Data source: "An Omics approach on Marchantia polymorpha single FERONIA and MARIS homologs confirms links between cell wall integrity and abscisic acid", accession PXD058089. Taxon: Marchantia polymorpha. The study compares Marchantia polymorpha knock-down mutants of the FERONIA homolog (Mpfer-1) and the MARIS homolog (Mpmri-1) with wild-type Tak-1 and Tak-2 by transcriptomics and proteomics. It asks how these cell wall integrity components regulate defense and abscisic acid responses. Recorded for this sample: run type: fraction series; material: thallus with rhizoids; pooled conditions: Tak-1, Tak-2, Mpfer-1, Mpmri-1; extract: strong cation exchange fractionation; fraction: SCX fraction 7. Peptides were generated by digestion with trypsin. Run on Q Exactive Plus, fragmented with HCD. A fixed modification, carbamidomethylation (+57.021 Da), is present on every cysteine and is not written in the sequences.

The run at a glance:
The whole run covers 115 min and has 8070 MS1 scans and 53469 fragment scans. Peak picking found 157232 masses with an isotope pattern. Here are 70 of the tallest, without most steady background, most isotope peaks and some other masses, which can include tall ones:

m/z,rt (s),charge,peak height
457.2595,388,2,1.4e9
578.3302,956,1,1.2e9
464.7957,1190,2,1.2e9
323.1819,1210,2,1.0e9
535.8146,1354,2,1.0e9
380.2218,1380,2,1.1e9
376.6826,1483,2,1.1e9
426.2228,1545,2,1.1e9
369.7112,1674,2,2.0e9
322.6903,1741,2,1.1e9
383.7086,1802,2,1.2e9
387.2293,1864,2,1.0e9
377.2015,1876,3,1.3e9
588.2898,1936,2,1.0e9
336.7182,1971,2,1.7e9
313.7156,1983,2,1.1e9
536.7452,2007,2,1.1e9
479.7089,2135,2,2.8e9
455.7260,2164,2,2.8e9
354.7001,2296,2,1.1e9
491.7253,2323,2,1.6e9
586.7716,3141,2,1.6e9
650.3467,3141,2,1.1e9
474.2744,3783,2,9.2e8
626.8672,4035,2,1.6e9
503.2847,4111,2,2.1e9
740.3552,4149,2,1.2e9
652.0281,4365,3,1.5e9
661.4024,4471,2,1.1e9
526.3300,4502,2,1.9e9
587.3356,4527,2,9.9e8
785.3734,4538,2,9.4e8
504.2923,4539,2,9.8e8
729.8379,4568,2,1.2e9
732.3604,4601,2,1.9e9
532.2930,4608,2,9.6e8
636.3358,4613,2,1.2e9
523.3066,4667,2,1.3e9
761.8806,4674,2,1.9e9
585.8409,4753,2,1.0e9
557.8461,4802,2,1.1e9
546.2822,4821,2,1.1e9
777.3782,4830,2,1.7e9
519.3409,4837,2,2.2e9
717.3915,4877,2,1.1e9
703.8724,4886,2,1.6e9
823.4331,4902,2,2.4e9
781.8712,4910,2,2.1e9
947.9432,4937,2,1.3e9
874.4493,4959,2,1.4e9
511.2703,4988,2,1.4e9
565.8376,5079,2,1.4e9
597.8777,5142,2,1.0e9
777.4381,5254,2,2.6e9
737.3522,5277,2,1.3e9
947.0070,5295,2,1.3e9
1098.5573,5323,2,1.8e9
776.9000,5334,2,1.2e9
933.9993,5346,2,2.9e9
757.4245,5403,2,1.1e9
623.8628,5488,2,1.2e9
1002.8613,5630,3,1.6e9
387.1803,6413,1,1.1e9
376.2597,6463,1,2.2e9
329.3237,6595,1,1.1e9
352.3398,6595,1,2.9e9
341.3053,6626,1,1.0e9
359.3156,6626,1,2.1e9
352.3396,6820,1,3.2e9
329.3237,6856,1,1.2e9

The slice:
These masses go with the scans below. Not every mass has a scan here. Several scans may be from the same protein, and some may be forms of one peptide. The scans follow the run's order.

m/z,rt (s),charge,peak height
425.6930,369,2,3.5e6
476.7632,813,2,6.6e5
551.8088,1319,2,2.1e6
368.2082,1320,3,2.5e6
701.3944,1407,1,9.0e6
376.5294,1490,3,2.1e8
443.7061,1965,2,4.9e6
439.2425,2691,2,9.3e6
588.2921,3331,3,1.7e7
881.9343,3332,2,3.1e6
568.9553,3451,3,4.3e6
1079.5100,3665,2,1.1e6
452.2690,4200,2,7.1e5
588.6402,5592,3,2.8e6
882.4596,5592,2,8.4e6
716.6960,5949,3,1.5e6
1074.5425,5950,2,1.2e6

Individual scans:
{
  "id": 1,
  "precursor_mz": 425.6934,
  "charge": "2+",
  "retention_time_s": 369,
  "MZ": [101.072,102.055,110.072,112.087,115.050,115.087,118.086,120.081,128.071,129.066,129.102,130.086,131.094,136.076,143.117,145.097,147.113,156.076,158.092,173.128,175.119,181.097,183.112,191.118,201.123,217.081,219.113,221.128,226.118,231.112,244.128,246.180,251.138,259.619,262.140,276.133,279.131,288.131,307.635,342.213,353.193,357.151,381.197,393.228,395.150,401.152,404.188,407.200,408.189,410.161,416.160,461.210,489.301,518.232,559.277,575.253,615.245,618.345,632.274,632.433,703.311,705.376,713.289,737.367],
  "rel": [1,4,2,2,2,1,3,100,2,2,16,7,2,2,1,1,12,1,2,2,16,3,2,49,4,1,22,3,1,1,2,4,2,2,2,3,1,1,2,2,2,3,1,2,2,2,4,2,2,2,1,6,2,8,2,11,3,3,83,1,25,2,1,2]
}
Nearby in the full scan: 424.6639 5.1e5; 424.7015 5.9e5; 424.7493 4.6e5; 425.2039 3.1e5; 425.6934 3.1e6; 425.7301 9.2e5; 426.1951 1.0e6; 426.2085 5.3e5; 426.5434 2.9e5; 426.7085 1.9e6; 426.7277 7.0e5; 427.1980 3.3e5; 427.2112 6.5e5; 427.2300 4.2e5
Hits:
1) FAGGGGGGDR | 99%
Identified fragments:
| m/z | ion |
|---|---|
| 101.072 | AG-CO internal |
| 112.087 | imm. R-NH3 |
| 115.050 | GG internal |
| 120.081 | imm. F |
| 129.066 | AG internal |
| 158.092 | y1-NH3 |
| 175.119 | y1 |
| 191.118 | a2 |
| 219.113 | b2 |
| 231.112 | y5 2+ |
| 259.619 | y6 2+ |
| 276.133 | b3 |
| 288.131 | y7 2+ |
| 307.635 | y8-H2O 2+ |
| 404.188 | y4 |
| 461.210 | y5 |
| 518.232 | y6 |
| 575.253 | y7 |
| 615.245 | y8-NH3 |
| 632.274 | y8 |
| 703.311 | y9 |

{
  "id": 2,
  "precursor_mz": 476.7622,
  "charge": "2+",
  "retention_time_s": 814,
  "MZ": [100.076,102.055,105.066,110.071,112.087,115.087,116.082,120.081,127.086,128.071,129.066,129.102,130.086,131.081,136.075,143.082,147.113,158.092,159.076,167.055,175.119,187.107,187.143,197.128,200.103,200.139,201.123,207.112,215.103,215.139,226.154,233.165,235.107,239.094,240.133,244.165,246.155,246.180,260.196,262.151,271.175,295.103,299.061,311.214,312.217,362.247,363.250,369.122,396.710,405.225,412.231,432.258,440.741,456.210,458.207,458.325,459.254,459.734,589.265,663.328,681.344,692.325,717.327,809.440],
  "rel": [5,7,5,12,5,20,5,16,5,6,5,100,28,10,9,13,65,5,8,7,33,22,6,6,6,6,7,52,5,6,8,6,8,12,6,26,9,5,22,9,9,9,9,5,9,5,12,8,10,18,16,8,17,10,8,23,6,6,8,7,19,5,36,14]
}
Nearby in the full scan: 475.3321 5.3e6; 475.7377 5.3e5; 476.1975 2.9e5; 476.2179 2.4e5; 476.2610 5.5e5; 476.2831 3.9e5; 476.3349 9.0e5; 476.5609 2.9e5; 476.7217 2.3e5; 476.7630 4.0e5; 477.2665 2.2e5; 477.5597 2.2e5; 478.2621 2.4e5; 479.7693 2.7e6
Hits:
1) AAKEEYLK selected as M+1 | 98%
Identified fragments:
| m/z | ion |
|---|---|
| 102.055 | imm. E |
| 115.087 | a2 |
| 129.102 | y1-H2O |
| 130.086 | y1-NH3 |
| 136.075 | imm. Y |
| 143.082 | b2 |
| 147.113 | y1 |
| 260.196 | y2 |
| 271.175 | b3 |
| 396.710 | y6-NH3 2+ |
| 405.225 | y6 2+ |
| 440.741 | y7 2+ |
| 663.328 | y5-H2O |
| 681.344 | y5 |
| 692.325 | b6 |
| 809.440 | y6 |

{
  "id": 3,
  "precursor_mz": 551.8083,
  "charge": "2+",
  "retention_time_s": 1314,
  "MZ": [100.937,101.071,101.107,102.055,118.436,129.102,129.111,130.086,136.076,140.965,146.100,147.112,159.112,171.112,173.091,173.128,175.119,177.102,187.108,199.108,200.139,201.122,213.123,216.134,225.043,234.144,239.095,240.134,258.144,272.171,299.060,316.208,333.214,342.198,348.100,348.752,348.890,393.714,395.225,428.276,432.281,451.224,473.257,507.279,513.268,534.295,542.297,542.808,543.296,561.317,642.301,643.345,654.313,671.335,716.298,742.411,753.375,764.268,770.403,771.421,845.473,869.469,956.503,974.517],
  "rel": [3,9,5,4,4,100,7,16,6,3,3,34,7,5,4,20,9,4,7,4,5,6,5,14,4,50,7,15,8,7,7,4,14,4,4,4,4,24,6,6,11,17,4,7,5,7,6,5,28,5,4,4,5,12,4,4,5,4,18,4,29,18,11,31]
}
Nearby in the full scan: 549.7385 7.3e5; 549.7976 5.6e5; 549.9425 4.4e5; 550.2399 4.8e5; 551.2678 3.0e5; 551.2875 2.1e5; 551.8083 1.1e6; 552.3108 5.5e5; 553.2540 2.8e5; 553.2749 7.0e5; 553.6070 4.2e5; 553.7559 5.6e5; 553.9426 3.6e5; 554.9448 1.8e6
Hits:
1) KEGNLEVVSK | 99%
Identified fragments:
| m/z | ion |
|---|---|
| 101.107 | a1 |
| 102.055 | imm. E |
| 129.102 | y1-H2O |
| 130.086 | y1-NH3 |
| 147.112 | y1 |
| 159.112 | VS-CO internal |
| 187.108 | VS internal |
| 216.134 | y2-H2O |
| 234.144 | y2 |
| 240.134 | b2-H2O |
| 258.144 | b2 |
| 333.214 | y3 |
| 432.281 | y4 |
| 542.297 | b5 |
| 542.808 | p-H2O 2+ |
| 543.296 | p-NH3 2+ |
| 561.317 | y5 |
| 654.313 | b6-NH3 |
| 671.335 | b6 |
| 742.411 | a7 |
| 753.375 | b7-NH3 |
| 770.403 | b7 |
| 771.421 | y7-NH3 |
| 845.473 | y8 |
| 869.469 | b8 |
| 956.503 | b9 |
| 974.517 | y9 |

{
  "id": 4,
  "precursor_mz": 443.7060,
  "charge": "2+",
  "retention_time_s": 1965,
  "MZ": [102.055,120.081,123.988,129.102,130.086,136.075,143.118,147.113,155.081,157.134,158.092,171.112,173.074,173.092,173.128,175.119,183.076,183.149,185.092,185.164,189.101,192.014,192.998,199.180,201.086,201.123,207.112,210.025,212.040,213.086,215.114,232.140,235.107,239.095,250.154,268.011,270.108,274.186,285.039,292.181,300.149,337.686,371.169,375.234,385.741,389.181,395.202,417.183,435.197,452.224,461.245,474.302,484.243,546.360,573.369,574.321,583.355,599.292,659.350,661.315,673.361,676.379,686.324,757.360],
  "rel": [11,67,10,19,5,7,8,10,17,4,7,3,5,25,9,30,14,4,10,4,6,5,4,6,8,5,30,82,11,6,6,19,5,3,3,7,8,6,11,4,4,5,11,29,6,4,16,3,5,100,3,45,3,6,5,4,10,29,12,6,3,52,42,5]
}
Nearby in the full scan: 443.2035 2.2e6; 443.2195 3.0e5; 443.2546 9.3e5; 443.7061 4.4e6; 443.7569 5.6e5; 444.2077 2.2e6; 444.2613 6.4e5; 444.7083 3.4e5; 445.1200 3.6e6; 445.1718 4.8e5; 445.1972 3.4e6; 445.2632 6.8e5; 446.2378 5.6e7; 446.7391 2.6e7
Hits:
1) EASFGYGR | 99%
Identified fragments:
| m/z | ion |
|---|---|
| 102.055 | a1 |
| 120.081 | imm. F |
| 136.075 | imm. Y |
| 158.092 | y1-NH3 |
| 173.092 | a2 |
| 175.119 | y1 |
| 183.076 | b2-H2O |
| 201.086 | b2 |
| 207.112 | SF-CO internal |
| 215.114 | y2-NH3 |
| 232.140 | y2 |
| 235.107 | SF internal |
| 270.108 | b3-H2O |
| 300.149 | y5 2+ |
| 395.202 | y3 |
| 452.224 | y4 |
| 599.292 | y5 |
| 686.324 | y6 |
| 757.360 | y7 |

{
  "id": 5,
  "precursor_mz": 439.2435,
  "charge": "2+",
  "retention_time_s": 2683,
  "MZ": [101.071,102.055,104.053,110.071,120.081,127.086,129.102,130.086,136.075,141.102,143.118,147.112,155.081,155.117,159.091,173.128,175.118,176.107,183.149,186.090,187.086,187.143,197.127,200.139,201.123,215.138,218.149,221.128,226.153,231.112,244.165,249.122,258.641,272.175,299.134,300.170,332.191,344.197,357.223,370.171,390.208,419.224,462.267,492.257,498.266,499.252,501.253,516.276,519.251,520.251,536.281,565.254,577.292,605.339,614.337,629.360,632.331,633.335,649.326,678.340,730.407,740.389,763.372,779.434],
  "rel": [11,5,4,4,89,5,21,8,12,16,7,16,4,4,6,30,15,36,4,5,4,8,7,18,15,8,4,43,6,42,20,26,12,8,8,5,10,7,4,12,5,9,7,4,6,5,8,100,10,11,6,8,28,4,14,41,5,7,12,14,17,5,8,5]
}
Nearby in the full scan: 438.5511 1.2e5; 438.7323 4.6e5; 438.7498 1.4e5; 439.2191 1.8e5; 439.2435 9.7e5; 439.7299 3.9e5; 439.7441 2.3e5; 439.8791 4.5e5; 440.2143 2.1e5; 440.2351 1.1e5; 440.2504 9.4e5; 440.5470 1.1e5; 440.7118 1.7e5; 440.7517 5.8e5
Hits:
1) FTLPSNAK | 99%
Identified fragments:
| m/z | ion |
|---|---|
| 120.081 | imm. F |
| 129.102 | y1-H2O |
| 130.086 | y1-NH3 |
| 147.112 | y1 |
| 187.143 | TL-CO internal |
| 197.127 | TL-H2O internal |
| 200.139 | y2-H2O |
| 201.123 | y2-NH3 |
| 215.138 | TL internal |
| 218.149 | y2 |
| 221.128 | a2 |
| 231.112 | b2-H2O |
| 249.122 | b2 |
| 258.641 | y5 2+ |
| 299.134 | PSN internal |
| 332.191 | y3 |
| 344.197 | b3-H2O |
| 370.171 | PSNA internal |
| 419.224 | y4 |
| 498.266 | y5-H2O |
| 499.252 | y5-NH3 |
| 516.276 | y5 |
| 629.360 | y6 |
| 730.407 | y7 |

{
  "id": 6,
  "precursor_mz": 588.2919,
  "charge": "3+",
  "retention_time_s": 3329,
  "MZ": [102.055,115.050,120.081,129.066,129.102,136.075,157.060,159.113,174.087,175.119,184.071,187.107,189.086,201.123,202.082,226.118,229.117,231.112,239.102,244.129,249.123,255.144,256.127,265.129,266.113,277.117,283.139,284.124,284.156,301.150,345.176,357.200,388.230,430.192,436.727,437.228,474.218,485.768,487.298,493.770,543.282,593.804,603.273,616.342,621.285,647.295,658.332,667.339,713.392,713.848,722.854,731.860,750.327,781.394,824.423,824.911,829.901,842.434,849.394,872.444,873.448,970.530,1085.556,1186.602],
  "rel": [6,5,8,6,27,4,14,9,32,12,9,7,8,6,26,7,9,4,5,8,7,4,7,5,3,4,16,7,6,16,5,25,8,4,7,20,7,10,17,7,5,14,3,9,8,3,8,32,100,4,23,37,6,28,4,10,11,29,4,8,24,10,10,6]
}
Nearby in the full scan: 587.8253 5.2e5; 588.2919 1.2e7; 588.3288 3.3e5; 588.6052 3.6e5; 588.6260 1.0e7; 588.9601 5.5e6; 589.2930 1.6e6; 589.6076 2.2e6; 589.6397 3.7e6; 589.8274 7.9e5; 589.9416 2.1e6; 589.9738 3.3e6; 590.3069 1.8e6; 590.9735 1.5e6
Hits:
1) NSVEFTDKEPEVNVR | 99%
Identified fragments:
| m/z | ion |
|---|---|
| 102.055 | imm. E |
| 120.081 | imm. F |
| 159.113 | SV-CO internal |
| 174.087 | a2 |
| 175.119 | y1 |
| 184.071 | b2-H2O |
| 187.107 | SV internal |
| 201.123 | VE-CO internal |
| 202.082 | b2 |
| 229.117 | VE internal |
| 231.112 | FT-H2O internal |
| 244.129 | DK internal |
| 249.123 | FT internal |
| 277.117 | EF internal |
| 283.139 | b3-H2O |
| 284.124 | b3-NH3 |
| 301.150 | b3 |
| 345.176 | TDK internal |
| 357.200 | y6 2+ |
| 388.230 | y3 |
| 430.192 | b4 |
| 474.218 | TDKE internal |
| 485.768 | y8 2+ |
| 487.298 | y4 |
| 543.282 | y9 2+ |
| 593.804 | y10 2+ |
| 616.342 | y5 |
| 658.332 | y11-H2O 2+ |
| 667.339 | y11 2+ |
| 713.392 | y6 |
| 722.854 | y12-H2O 2+ |
| 731.860 | y12 2+ |
| 781.394 | y13 2+ |
| 824.423 | y7-H2O |
| 824.911 | y14 2+ |
| 842.434 | y7 |
| 970.530 | y8 |
| 1085.556 | y9 |
| 1186.602 | y10 |

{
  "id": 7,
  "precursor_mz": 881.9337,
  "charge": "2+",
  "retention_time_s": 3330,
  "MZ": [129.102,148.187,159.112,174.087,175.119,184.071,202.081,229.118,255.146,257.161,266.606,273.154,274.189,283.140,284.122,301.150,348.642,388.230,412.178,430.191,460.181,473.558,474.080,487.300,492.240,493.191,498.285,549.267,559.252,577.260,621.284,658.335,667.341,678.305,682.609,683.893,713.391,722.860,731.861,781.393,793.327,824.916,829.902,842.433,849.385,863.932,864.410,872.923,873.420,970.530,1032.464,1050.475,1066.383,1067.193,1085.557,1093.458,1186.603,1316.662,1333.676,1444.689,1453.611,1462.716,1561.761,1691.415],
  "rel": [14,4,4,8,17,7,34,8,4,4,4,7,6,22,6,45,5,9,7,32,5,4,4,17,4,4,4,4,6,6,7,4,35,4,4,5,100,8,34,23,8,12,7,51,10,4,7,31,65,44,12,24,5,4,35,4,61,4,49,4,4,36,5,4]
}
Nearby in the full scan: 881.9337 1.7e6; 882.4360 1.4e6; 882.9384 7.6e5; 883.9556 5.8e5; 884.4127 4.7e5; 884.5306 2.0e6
Same neutral mass as scan 6, at another charge and at about the same time. The peaks in common include that scan's y7, y8, y9, y10, y11 2+, y12 2+, y13 2+ and y14 2+.
Hits:
1) NSVEFTDKEPEVNVR | 99%
Identified fragments:
| m/z | ion |
|---|---|
| 174.087 | a2 |
| 175.119 | y1 |
| 184.071 | b2-H2O |
| 202.081 | b2 |
| 229.118 | VE internal |
| 257.161 | y2-NH3 |
| 273.154 | a3 |
| 274.189 | y2 |
| 283.140 | b3-H2O |
| 284.122 | b3-NH3 |
| 301.150 | b3 |
| 388.230 | y3 |
| 412.178 | b4-H2O |
| 430.191 | b4 |
| 487.300 | y4 |
| 493.191 | EFTD internal |
| 549.267 | a5 |
| 559.252 | b5-H2O |
| 577.260 | b5 |
| 658.335 | y11-H2O 2+ |
| 667.341 | y11 2+ |
| 678.305 | b6 |
| 713.391 | y6 |
| 722.860 | y12-H2O 2+ |
| 731.861 | y12 2+ |
| 781.393 | y13 2+ |
| 793.327 | b7 |
| 824.916 | y14 2+ |
| 842.433 | y7 |
| 872.923 | p-H2O 2+ |
| 873.420 | p-NH3 2+ |
| 970.530 | y8 |
| 1032.464 | b9-H2O |
| 1050.475 | b9 |
| 1085.557 | y9 |
| 1186.603 | y10 |
| 1316.662 | y11-NH3 |
| 1333.676 | y11 |
| 1444.689 | y12-H2O |
| 1462.716 | y12 |
| 1561.761 | y13 |

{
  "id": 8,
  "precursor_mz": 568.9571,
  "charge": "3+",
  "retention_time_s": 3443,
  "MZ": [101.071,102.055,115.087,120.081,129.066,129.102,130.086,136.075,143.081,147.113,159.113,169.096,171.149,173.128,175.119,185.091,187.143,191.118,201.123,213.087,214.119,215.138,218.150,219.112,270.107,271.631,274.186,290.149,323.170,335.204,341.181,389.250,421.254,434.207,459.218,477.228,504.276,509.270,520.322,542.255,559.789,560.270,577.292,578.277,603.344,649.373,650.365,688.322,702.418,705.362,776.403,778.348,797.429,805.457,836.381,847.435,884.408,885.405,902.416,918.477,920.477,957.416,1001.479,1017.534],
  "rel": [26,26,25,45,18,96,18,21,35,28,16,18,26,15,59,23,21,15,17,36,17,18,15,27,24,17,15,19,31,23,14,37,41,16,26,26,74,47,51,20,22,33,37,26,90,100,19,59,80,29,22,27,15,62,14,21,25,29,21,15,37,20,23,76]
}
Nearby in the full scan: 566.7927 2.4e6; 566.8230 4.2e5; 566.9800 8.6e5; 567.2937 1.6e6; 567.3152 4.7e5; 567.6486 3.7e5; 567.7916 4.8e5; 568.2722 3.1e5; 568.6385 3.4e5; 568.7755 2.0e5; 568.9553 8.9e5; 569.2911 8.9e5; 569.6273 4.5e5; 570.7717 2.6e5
Hits:
1) KAGSDTQPDGVEVFVR | 99%
Identified fragments:
| m/z | ion |
|---|---|
| 101.071 | imm. Q |
| 102.055 | imm. E |
| 120.081 | b3-H2O 2+ |
| 175.119 | y1 |
| 270.107 | PDG internal |
| 271.631 | b6-H2O 2+ |
| 274.186 | y2 |
| 421.254 | y3 |
| 459.218 | b5 |
| 509.270 | y9 2+ |
| 520.322 | y4 |
| 542.255 | b6-H2O |
| 560.270 | b6 |
| 649.373 | y5 |
| 688.322 | b7 |
| 805.457 | y7 |
| 920.477 | y8 |
| 957.416 | b10 |
| 1017.534 | y9 |
Probably co-isolated: KVEENGTGSVVVDLTR/3 at m/z 568.30, with y3 389.250, y4 504.276, y5 603.344, b9 902.416

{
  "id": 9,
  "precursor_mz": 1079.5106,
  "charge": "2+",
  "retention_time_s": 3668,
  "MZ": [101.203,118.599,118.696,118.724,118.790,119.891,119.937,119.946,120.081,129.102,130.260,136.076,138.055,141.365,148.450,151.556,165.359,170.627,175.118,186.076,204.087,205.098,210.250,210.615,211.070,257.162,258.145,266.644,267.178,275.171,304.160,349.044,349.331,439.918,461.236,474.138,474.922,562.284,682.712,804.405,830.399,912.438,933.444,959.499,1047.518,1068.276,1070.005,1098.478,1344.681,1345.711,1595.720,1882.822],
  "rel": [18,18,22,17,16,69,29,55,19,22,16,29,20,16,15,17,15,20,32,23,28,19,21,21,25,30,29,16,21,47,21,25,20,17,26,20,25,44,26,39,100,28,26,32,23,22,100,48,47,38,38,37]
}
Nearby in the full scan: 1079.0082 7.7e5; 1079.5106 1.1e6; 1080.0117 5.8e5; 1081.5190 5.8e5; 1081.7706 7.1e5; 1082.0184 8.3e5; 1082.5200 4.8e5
Hits:
1) GFESESFSARPISAETGEQK selected as M+1 | 90%
Identified fragments:
| m/z | ion |
|---|---|
| 120.081 | imm. F |
| 129.102 | y1-H2O |
| 205.098 | b2 |
| 257.162 | y2-H2O |
| 258.145 | y2-NH3 |
| 275.171 | y2 |
| 461.236 | y4 |
| 562.284 | y5 |
| 804.405 | y15 2+ |
| 912.438 | y17 2+ |
| 1070.005 | p-H2O 2+ |
| 1098.478 | b10 |
| 1595.720 | b15 |
| 1882.822 | b18 |

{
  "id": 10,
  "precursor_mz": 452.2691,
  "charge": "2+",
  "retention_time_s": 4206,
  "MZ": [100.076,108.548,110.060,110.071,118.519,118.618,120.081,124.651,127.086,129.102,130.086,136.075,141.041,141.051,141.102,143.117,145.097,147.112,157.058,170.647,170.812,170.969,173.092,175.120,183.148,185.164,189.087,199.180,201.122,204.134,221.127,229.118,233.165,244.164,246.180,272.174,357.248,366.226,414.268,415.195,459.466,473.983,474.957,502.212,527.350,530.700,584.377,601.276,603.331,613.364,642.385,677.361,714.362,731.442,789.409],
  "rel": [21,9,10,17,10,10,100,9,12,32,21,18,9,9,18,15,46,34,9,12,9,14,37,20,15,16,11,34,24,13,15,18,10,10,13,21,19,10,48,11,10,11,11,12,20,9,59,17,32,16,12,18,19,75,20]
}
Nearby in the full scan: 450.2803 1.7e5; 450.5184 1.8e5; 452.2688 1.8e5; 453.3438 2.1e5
Hits:
1) ATFGLGPLK | 99%
Identified fragments:
| m/z | ion |
|---|---|
| 120.081 | imm. F |
| 129.102 | y1-H2O |
| 130.086 | y1-NH3 |
| 145.097 | a2 |
| 147.112 | y1 |
| 173.092 | b2 |
| 357.248 | y3 |
| 366.226 | y7 2+ |
| 414.268 | y4 |
| 527.350 | y5 |
| 584.377 | y6 |
| 731.442 | y7 |

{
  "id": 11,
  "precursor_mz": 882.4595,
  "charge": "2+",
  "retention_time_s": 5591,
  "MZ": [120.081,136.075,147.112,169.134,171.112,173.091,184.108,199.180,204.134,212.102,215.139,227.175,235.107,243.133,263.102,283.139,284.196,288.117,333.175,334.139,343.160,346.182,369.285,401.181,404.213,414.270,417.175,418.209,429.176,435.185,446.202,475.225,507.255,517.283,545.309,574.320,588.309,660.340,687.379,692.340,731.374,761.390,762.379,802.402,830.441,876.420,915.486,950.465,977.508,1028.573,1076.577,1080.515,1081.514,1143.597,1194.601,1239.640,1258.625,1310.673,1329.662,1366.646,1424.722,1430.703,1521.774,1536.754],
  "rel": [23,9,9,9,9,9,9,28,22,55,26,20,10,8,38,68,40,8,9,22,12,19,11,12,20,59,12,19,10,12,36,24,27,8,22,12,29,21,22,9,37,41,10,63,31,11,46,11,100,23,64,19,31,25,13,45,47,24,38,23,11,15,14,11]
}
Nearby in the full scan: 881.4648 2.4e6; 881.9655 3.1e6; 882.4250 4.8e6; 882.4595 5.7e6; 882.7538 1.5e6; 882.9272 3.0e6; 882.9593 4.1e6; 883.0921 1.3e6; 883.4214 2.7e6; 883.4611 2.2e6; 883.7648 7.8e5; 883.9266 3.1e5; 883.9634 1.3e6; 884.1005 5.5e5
Hits:
1) ELPNAYVFVADMPGLK | 99%
Identified fragments:
| m/z | ion |
|---|---|
| 120.081 | imm. F |
| 136.075 | imm. Y |
| 147.112 | y1 |
| 215.139 | a2 |
| 243.133 | b2 |
| 283.139 | PNA internal |
| 414.270 | y4 |
| 446.202 | PNAY internal |
| 507.255 | b5-H2O |
| 545.309 | y5 |
| 660.340 | y6 |
| 692.340 | PNAYVF internal |
| 731.374 | y7 |
| 761.390 | y14 2+ |
| 830.441 | y8 |
| 977.508 | y9 |
| 1076.577 | y10 |
| 1239.640 | y11 |
| 1310.673 | y12 |
| 1424.722 | y13 |
| 1521.774 | y14 |
Probably co-isolated: FDATADDLIDVIEGNR/2 at m/z 882.42, with b2 263.102, b3 334.139, y3 346.182, b4 435.185, y4 475.225, y5 588.309, y6 687.379, y7 802.402, y8 915.486, y9 1028.573, y10 1143.597, y11 1258.625, y12 1329.662, y13 1430.703

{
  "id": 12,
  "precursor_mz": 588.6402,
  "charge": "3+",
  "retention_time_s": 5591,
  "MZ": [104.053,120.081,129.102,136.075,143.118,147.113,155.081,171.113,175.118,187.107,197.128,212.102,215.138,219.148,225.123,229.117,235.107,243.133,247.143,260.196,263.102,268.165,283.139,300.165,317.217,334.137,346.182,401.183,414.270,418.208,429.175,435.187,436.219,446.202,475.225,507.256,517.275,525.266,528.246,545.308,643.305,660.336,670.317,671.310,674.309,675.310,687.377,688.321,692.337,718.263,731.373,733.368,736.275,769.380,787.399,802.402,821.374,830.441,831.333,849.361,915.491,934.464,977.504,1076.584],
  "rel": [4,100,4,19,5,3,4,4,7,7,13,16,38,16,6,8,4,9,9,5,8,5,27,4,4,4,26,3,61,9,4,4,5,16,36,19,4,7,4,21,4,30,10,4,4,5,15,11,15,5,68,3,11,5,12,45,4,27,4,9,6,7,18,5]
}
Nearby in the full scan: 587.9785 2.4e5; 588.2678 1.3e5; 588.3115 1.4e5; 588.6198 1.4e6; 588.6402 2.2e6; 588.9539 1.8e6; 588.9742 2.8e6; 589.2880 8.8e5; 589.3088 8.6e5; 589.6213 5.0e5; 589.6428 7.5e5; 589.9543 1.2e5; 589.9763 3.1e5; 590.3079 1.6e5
Same neutral mass as scan 11, at another charge and at about the same time. The peaks in common include that scan's y1, y4, y5, y6, y7, y8, y9 and y10.
Hits:
1) ELPNAYVFVADMPGLK | 99%
Identified fragments:
| m/z | ion |
|---|---|
| 104.053 | imm. M |
| 120.081 | imm. F |
| 129.102 | y1-H2O |
| 136.075 | imm. Y |
| 143.118 | VA-CO internal |
| 147.113 | y1 |
| 155.081 | PG internal |
| 171.113 | VA internal |
| 212.102 | PN internal |
| 215.138 | a2 |
| 219.148 | VF-CO internal |
| 225.123 | b2-H2O |
| 235.107 | AY internal |
| 243.133 | b2 |
| 247.143 | VF internal |
| 260.196 | y2 |
| 268.165 | PGL internal |
| 283.139 | PNA internal |
| 317.217 | y3 |
| 414.270 | y4 |
| 436.219 | b4-H2O |
| 446.202 | PNAY internal |
| 507.256 | b5-H2O |
| 525.266 | b5 |
| 545.308 | y5 |
| 643.305 | y6-NH3 |
| 660.336 | y6 |
| 670.317 | b6-H2O |
| 688.321 | b6 |
| 692.337 | PNAYVF internal |
| 731.373 | y7 |
| 769.380 | b7-H2O |
| 787.399 | b7 |
| 830.441 | y8 |
| 934.464 | b8 |
| 977.504 | y9 |
| 1076.584 | y10 |
Probably co-isolated: FDATADDLIDVIEGNR/3 at m/z 588.62, with y1 175.118, b2 263.102, b3 334.137, y3 346.182, b4 435.187, y4 475.225, y6 687.377, b7 736.275, y7 802.402, b8 849.361, y8 915.491

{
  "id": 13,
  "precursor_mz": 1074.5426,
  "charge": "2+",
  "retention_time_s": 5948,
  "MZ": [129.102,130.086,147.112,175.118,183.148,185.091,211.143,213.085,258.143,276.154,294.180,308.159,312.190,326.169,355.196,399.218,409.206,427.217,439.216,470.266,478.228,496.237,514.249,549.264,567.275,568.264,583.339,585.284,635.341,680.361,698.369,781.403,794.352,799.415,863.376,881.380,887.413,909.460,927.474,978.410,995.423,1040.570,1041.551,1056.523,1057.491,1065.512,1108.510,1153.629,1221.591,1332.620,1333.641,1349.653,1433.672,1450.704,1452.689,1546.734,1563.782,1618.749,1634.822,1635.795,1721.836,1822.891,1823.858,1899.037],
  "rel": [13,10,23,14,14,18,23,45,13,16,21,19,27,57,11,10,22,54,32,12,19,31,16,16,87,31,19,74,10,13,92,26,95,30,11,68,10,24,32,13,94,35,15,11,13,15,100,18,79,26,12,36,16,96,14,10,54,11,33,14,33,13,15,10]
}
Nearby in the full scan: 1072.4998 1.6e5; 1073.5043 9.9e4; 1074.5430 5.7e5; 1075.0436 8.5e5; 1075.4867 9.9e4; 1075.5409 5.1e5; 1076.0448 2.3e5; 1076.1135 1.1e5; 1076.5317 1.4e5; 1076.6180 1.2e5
Hits:
1) DPLTSALTQLLNSPEEYEK | 99%
Identified fragments:
| m/z | ion |
|---|---|
| 129.102 | y1-H2O |
| 130.086 | y1-NH3 |
| 147.112 | y1 |
| 183.148 | PL-CO internal |
| 185.091 | a2 |
| 211.143 | PL internal |
| 213.085 | b2 |
| 258.143 | y2-H2O |
| 276.154 | y2 |
| 294.180 | PLT-H2O internal |
| 308.159 | b3-H2O |
| 312.190 | PLT internal |
| 326.169 | b3 |
| 409.206 | b4-H2O |
| 427.217 | b4 |
| 439.216 | y3 |
| 496.237 | b5-H2O |
| 514.249 | b5 |
| 567.275 | b6-H2O |
| 568.264 | y4 |
| 583.339 | PLTSAL internal |
| 585.284 | b6 |
| 680.361 | b7-H2O |
| 698.369 | b7 |
| 781.403 | b8-H2O |
| 794.352 | y6 |
| 799.415 | b8 |
| 863.376 | y7-H2O |
| 881.380 | y7 |
| 909.460 | b9-H2O |
| 927.474 | b9 |
| 978.410 | y8-NH3 |
| 995.423 | y8 |
| 1108.510 | y9 |
| 1153.629 | b11 |
| 1221.591 | y10 |
| 1332.620 | y11-NH3 |
| 1349.653 | y11 |
| 1433.672 | y12-NH3 |
| 1450.704 | y12 |
| 1563.782 | y13 |
| 1634.822 | y14 |
| 1721.836 | y15 |
| 1822.891 | y16 |

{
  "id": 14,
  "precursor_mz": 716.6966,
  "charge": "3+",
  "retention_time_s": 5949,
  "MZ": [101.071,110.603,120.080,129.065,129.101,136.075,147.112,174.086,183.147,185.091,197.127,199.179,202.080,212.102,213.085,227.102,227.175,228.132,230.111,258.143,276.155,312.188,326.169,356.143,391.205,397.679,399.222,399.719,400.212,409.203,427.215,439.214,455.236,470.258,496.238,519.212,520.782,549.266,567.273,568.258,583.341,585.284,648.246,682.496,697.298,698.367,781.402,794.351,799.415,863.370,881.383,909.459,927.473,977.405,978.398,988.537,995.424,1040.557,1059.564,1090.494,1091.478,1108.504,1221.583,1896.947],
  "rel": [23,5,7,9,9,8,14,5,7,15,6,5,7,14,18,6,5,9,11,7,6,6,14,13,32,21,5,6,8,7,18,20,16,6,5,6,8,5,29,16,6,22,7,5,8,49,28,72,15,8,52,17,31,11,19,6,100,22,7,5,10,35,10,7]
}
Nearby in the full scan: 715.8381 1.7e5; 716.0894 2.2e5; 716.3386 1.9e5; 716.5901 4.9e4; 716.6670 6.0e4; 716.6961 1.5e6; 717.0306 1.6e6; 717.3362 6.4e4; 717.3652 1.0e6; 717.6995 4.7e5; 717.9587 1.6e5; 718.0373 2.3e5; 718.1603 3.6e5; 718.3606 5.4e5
The same neutral mass as scan 13, at another charge and at about the same time. Shared peaks include scan 13's y2, y3, y4, y6, y7, y8, y9 and y10.
Hits:
1) DPLTSALTQLLNSPEEYEK | 98%
Identified fragments:
| m/z | ion |
|---|---|
| 101.071 | imm. Q |
| 129.101 | y1-H2O |
| 136.075 | imm. Y |
| 147.112 | y1 |
| 174.086 | NS-CO internal |
| 185.091 | a2 |
| 199.179 | LL-CO internal |
| 202.080 | NS internal |
| 212.102 | TQ-H2O internal |
| 213.085 | b2 |
| 227.102 | PE internal |
| 227.175 | LL internal |
| 228.132 | LN internal |
| 230.111 | TQ internal |
| 258.143 | y2-H2O |
| 276.155 | y2 |
| 312.188 | PLT internal |
| 326.169 | b3 |
| 356.143 | PEE internal |
| 397.679 | y6 2+ |
| 399.222 | a4 |
| 409.203 | b4-H2O |
| 427.215 | b4 |
| 439.214 | y3 |
| 470.258 | PLTSA internal |
| 496.238 | b5-H2O |
| 567.273 | b6-H2O |
| 568.258 | y4 |
| 583.341 | PLTSAL internal |
| 585.284 | b6 |
| 648.246 | PEEYE internal |
| 697.298 | y5 |
| 698.367 | b7 |
| 781.402 | b8-H2O |
| 794.351 | y6 |
| 799.415 | b8 |
| 863.370 | y7-H2O |
| 881.383 | y7 |
| 909.459 | b9-H2O |
| 927.473 | b9 |
| 977.405 | y8-H2O |
| 978.398 | y8-NH3 |
| 995.424 | y8 |
| 1040.557 | b10 |
| 1090.494 | y9-H2O |
| 1091.478 | y9-NH3 |
| 1108.504 | y9 |
| 1221.583 | y10 |

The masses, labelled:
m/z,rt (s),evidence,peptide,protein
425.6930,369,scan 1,FAGGGGGGDR,Uncharacterized protein (A0A176VF35)
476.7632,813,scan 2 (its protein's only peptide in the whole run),AAKEEYLK selected as M+1,AAA+ ATPase domain-containing protein (A0A176WBU5) (rests on one peptide)
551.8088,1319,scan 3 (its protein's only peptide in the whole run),KEGNLEVVSK,Uncharacterized protein (A0A176VP44) (rests on one peptide)
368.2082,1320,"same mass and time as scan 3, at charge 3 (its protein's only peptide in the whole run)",KEGNLEVVSK,Uncharacterized protein (A0A176VP44) (rests on one peptide)
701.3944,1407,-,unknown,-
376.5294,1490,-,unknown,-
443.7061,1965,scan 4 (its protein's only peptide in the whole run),EASFGYGR,Purple acid phosphatase (A0A176WK56) (rests on one peptide)
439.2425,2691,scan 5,FTLPSNAK,SHSP domain-containing protein (A0A176WFV3)
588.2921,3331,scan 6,NSVEFTDKEPEVNVR,RRM domain-containing protein (A0A176VZU7)
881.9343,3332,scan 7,NSVEFTDKEPEVNVR,RRM domain-containing protein (A0A176VZU7)
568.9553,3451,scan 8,KAGSDTQPDGVEVFVR,RRM domain-containing protein (A0A176VZU7)
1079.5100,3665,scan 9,GFESESFSARPISAETGEQK selected as M+1,RRM domain-containing protein (A0A176VZU7)
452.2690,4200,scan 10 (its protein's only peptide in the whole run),ATFGLGPLK,AAA+ ATPase domain-containing protein (A0A176WBU5) (rests on one peptide)
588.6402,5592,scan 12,ELPNAYVFVADMPGLK,a variant or close relative of SHSP domain-containing protein (A0A176WFV3)
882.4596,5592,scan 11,ELPNAYVFVADMPGLK,a variant or close relative of SHSP domain-containing protein (A0A176WFV3)
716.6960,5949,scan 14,DPLTSALTQLLNSPEEYEK,SHSP domain-containing protein (A0A176WFV3)
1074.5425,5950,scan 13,DPLTSALTQLLNSPEEYEK,SHSP domain-containing protein (A0A176WFV3)

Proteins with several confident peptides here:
- Scans 2 and 10: 2 peptides of AAA+ ATPase domain-containing protein (AXG93_4003s1070, A0A176WBU5). These scans cover residues 407-414 and 557-565 of its 1439 residues.
- Scans 5, 11, 12, 13 and 14: 3 peptides of SHSP domain-containing protein (AXG93_2912s1170, A0A176WFV3) or of its close relatives.
- Scans 6, 7, 8 and 9: 3 peptides of RRM domain-containing protein (AXG93_3040s1350, A0A176VZU7). These scans cover residues 149-164, 384-403 and 470-484 of its 579 residues.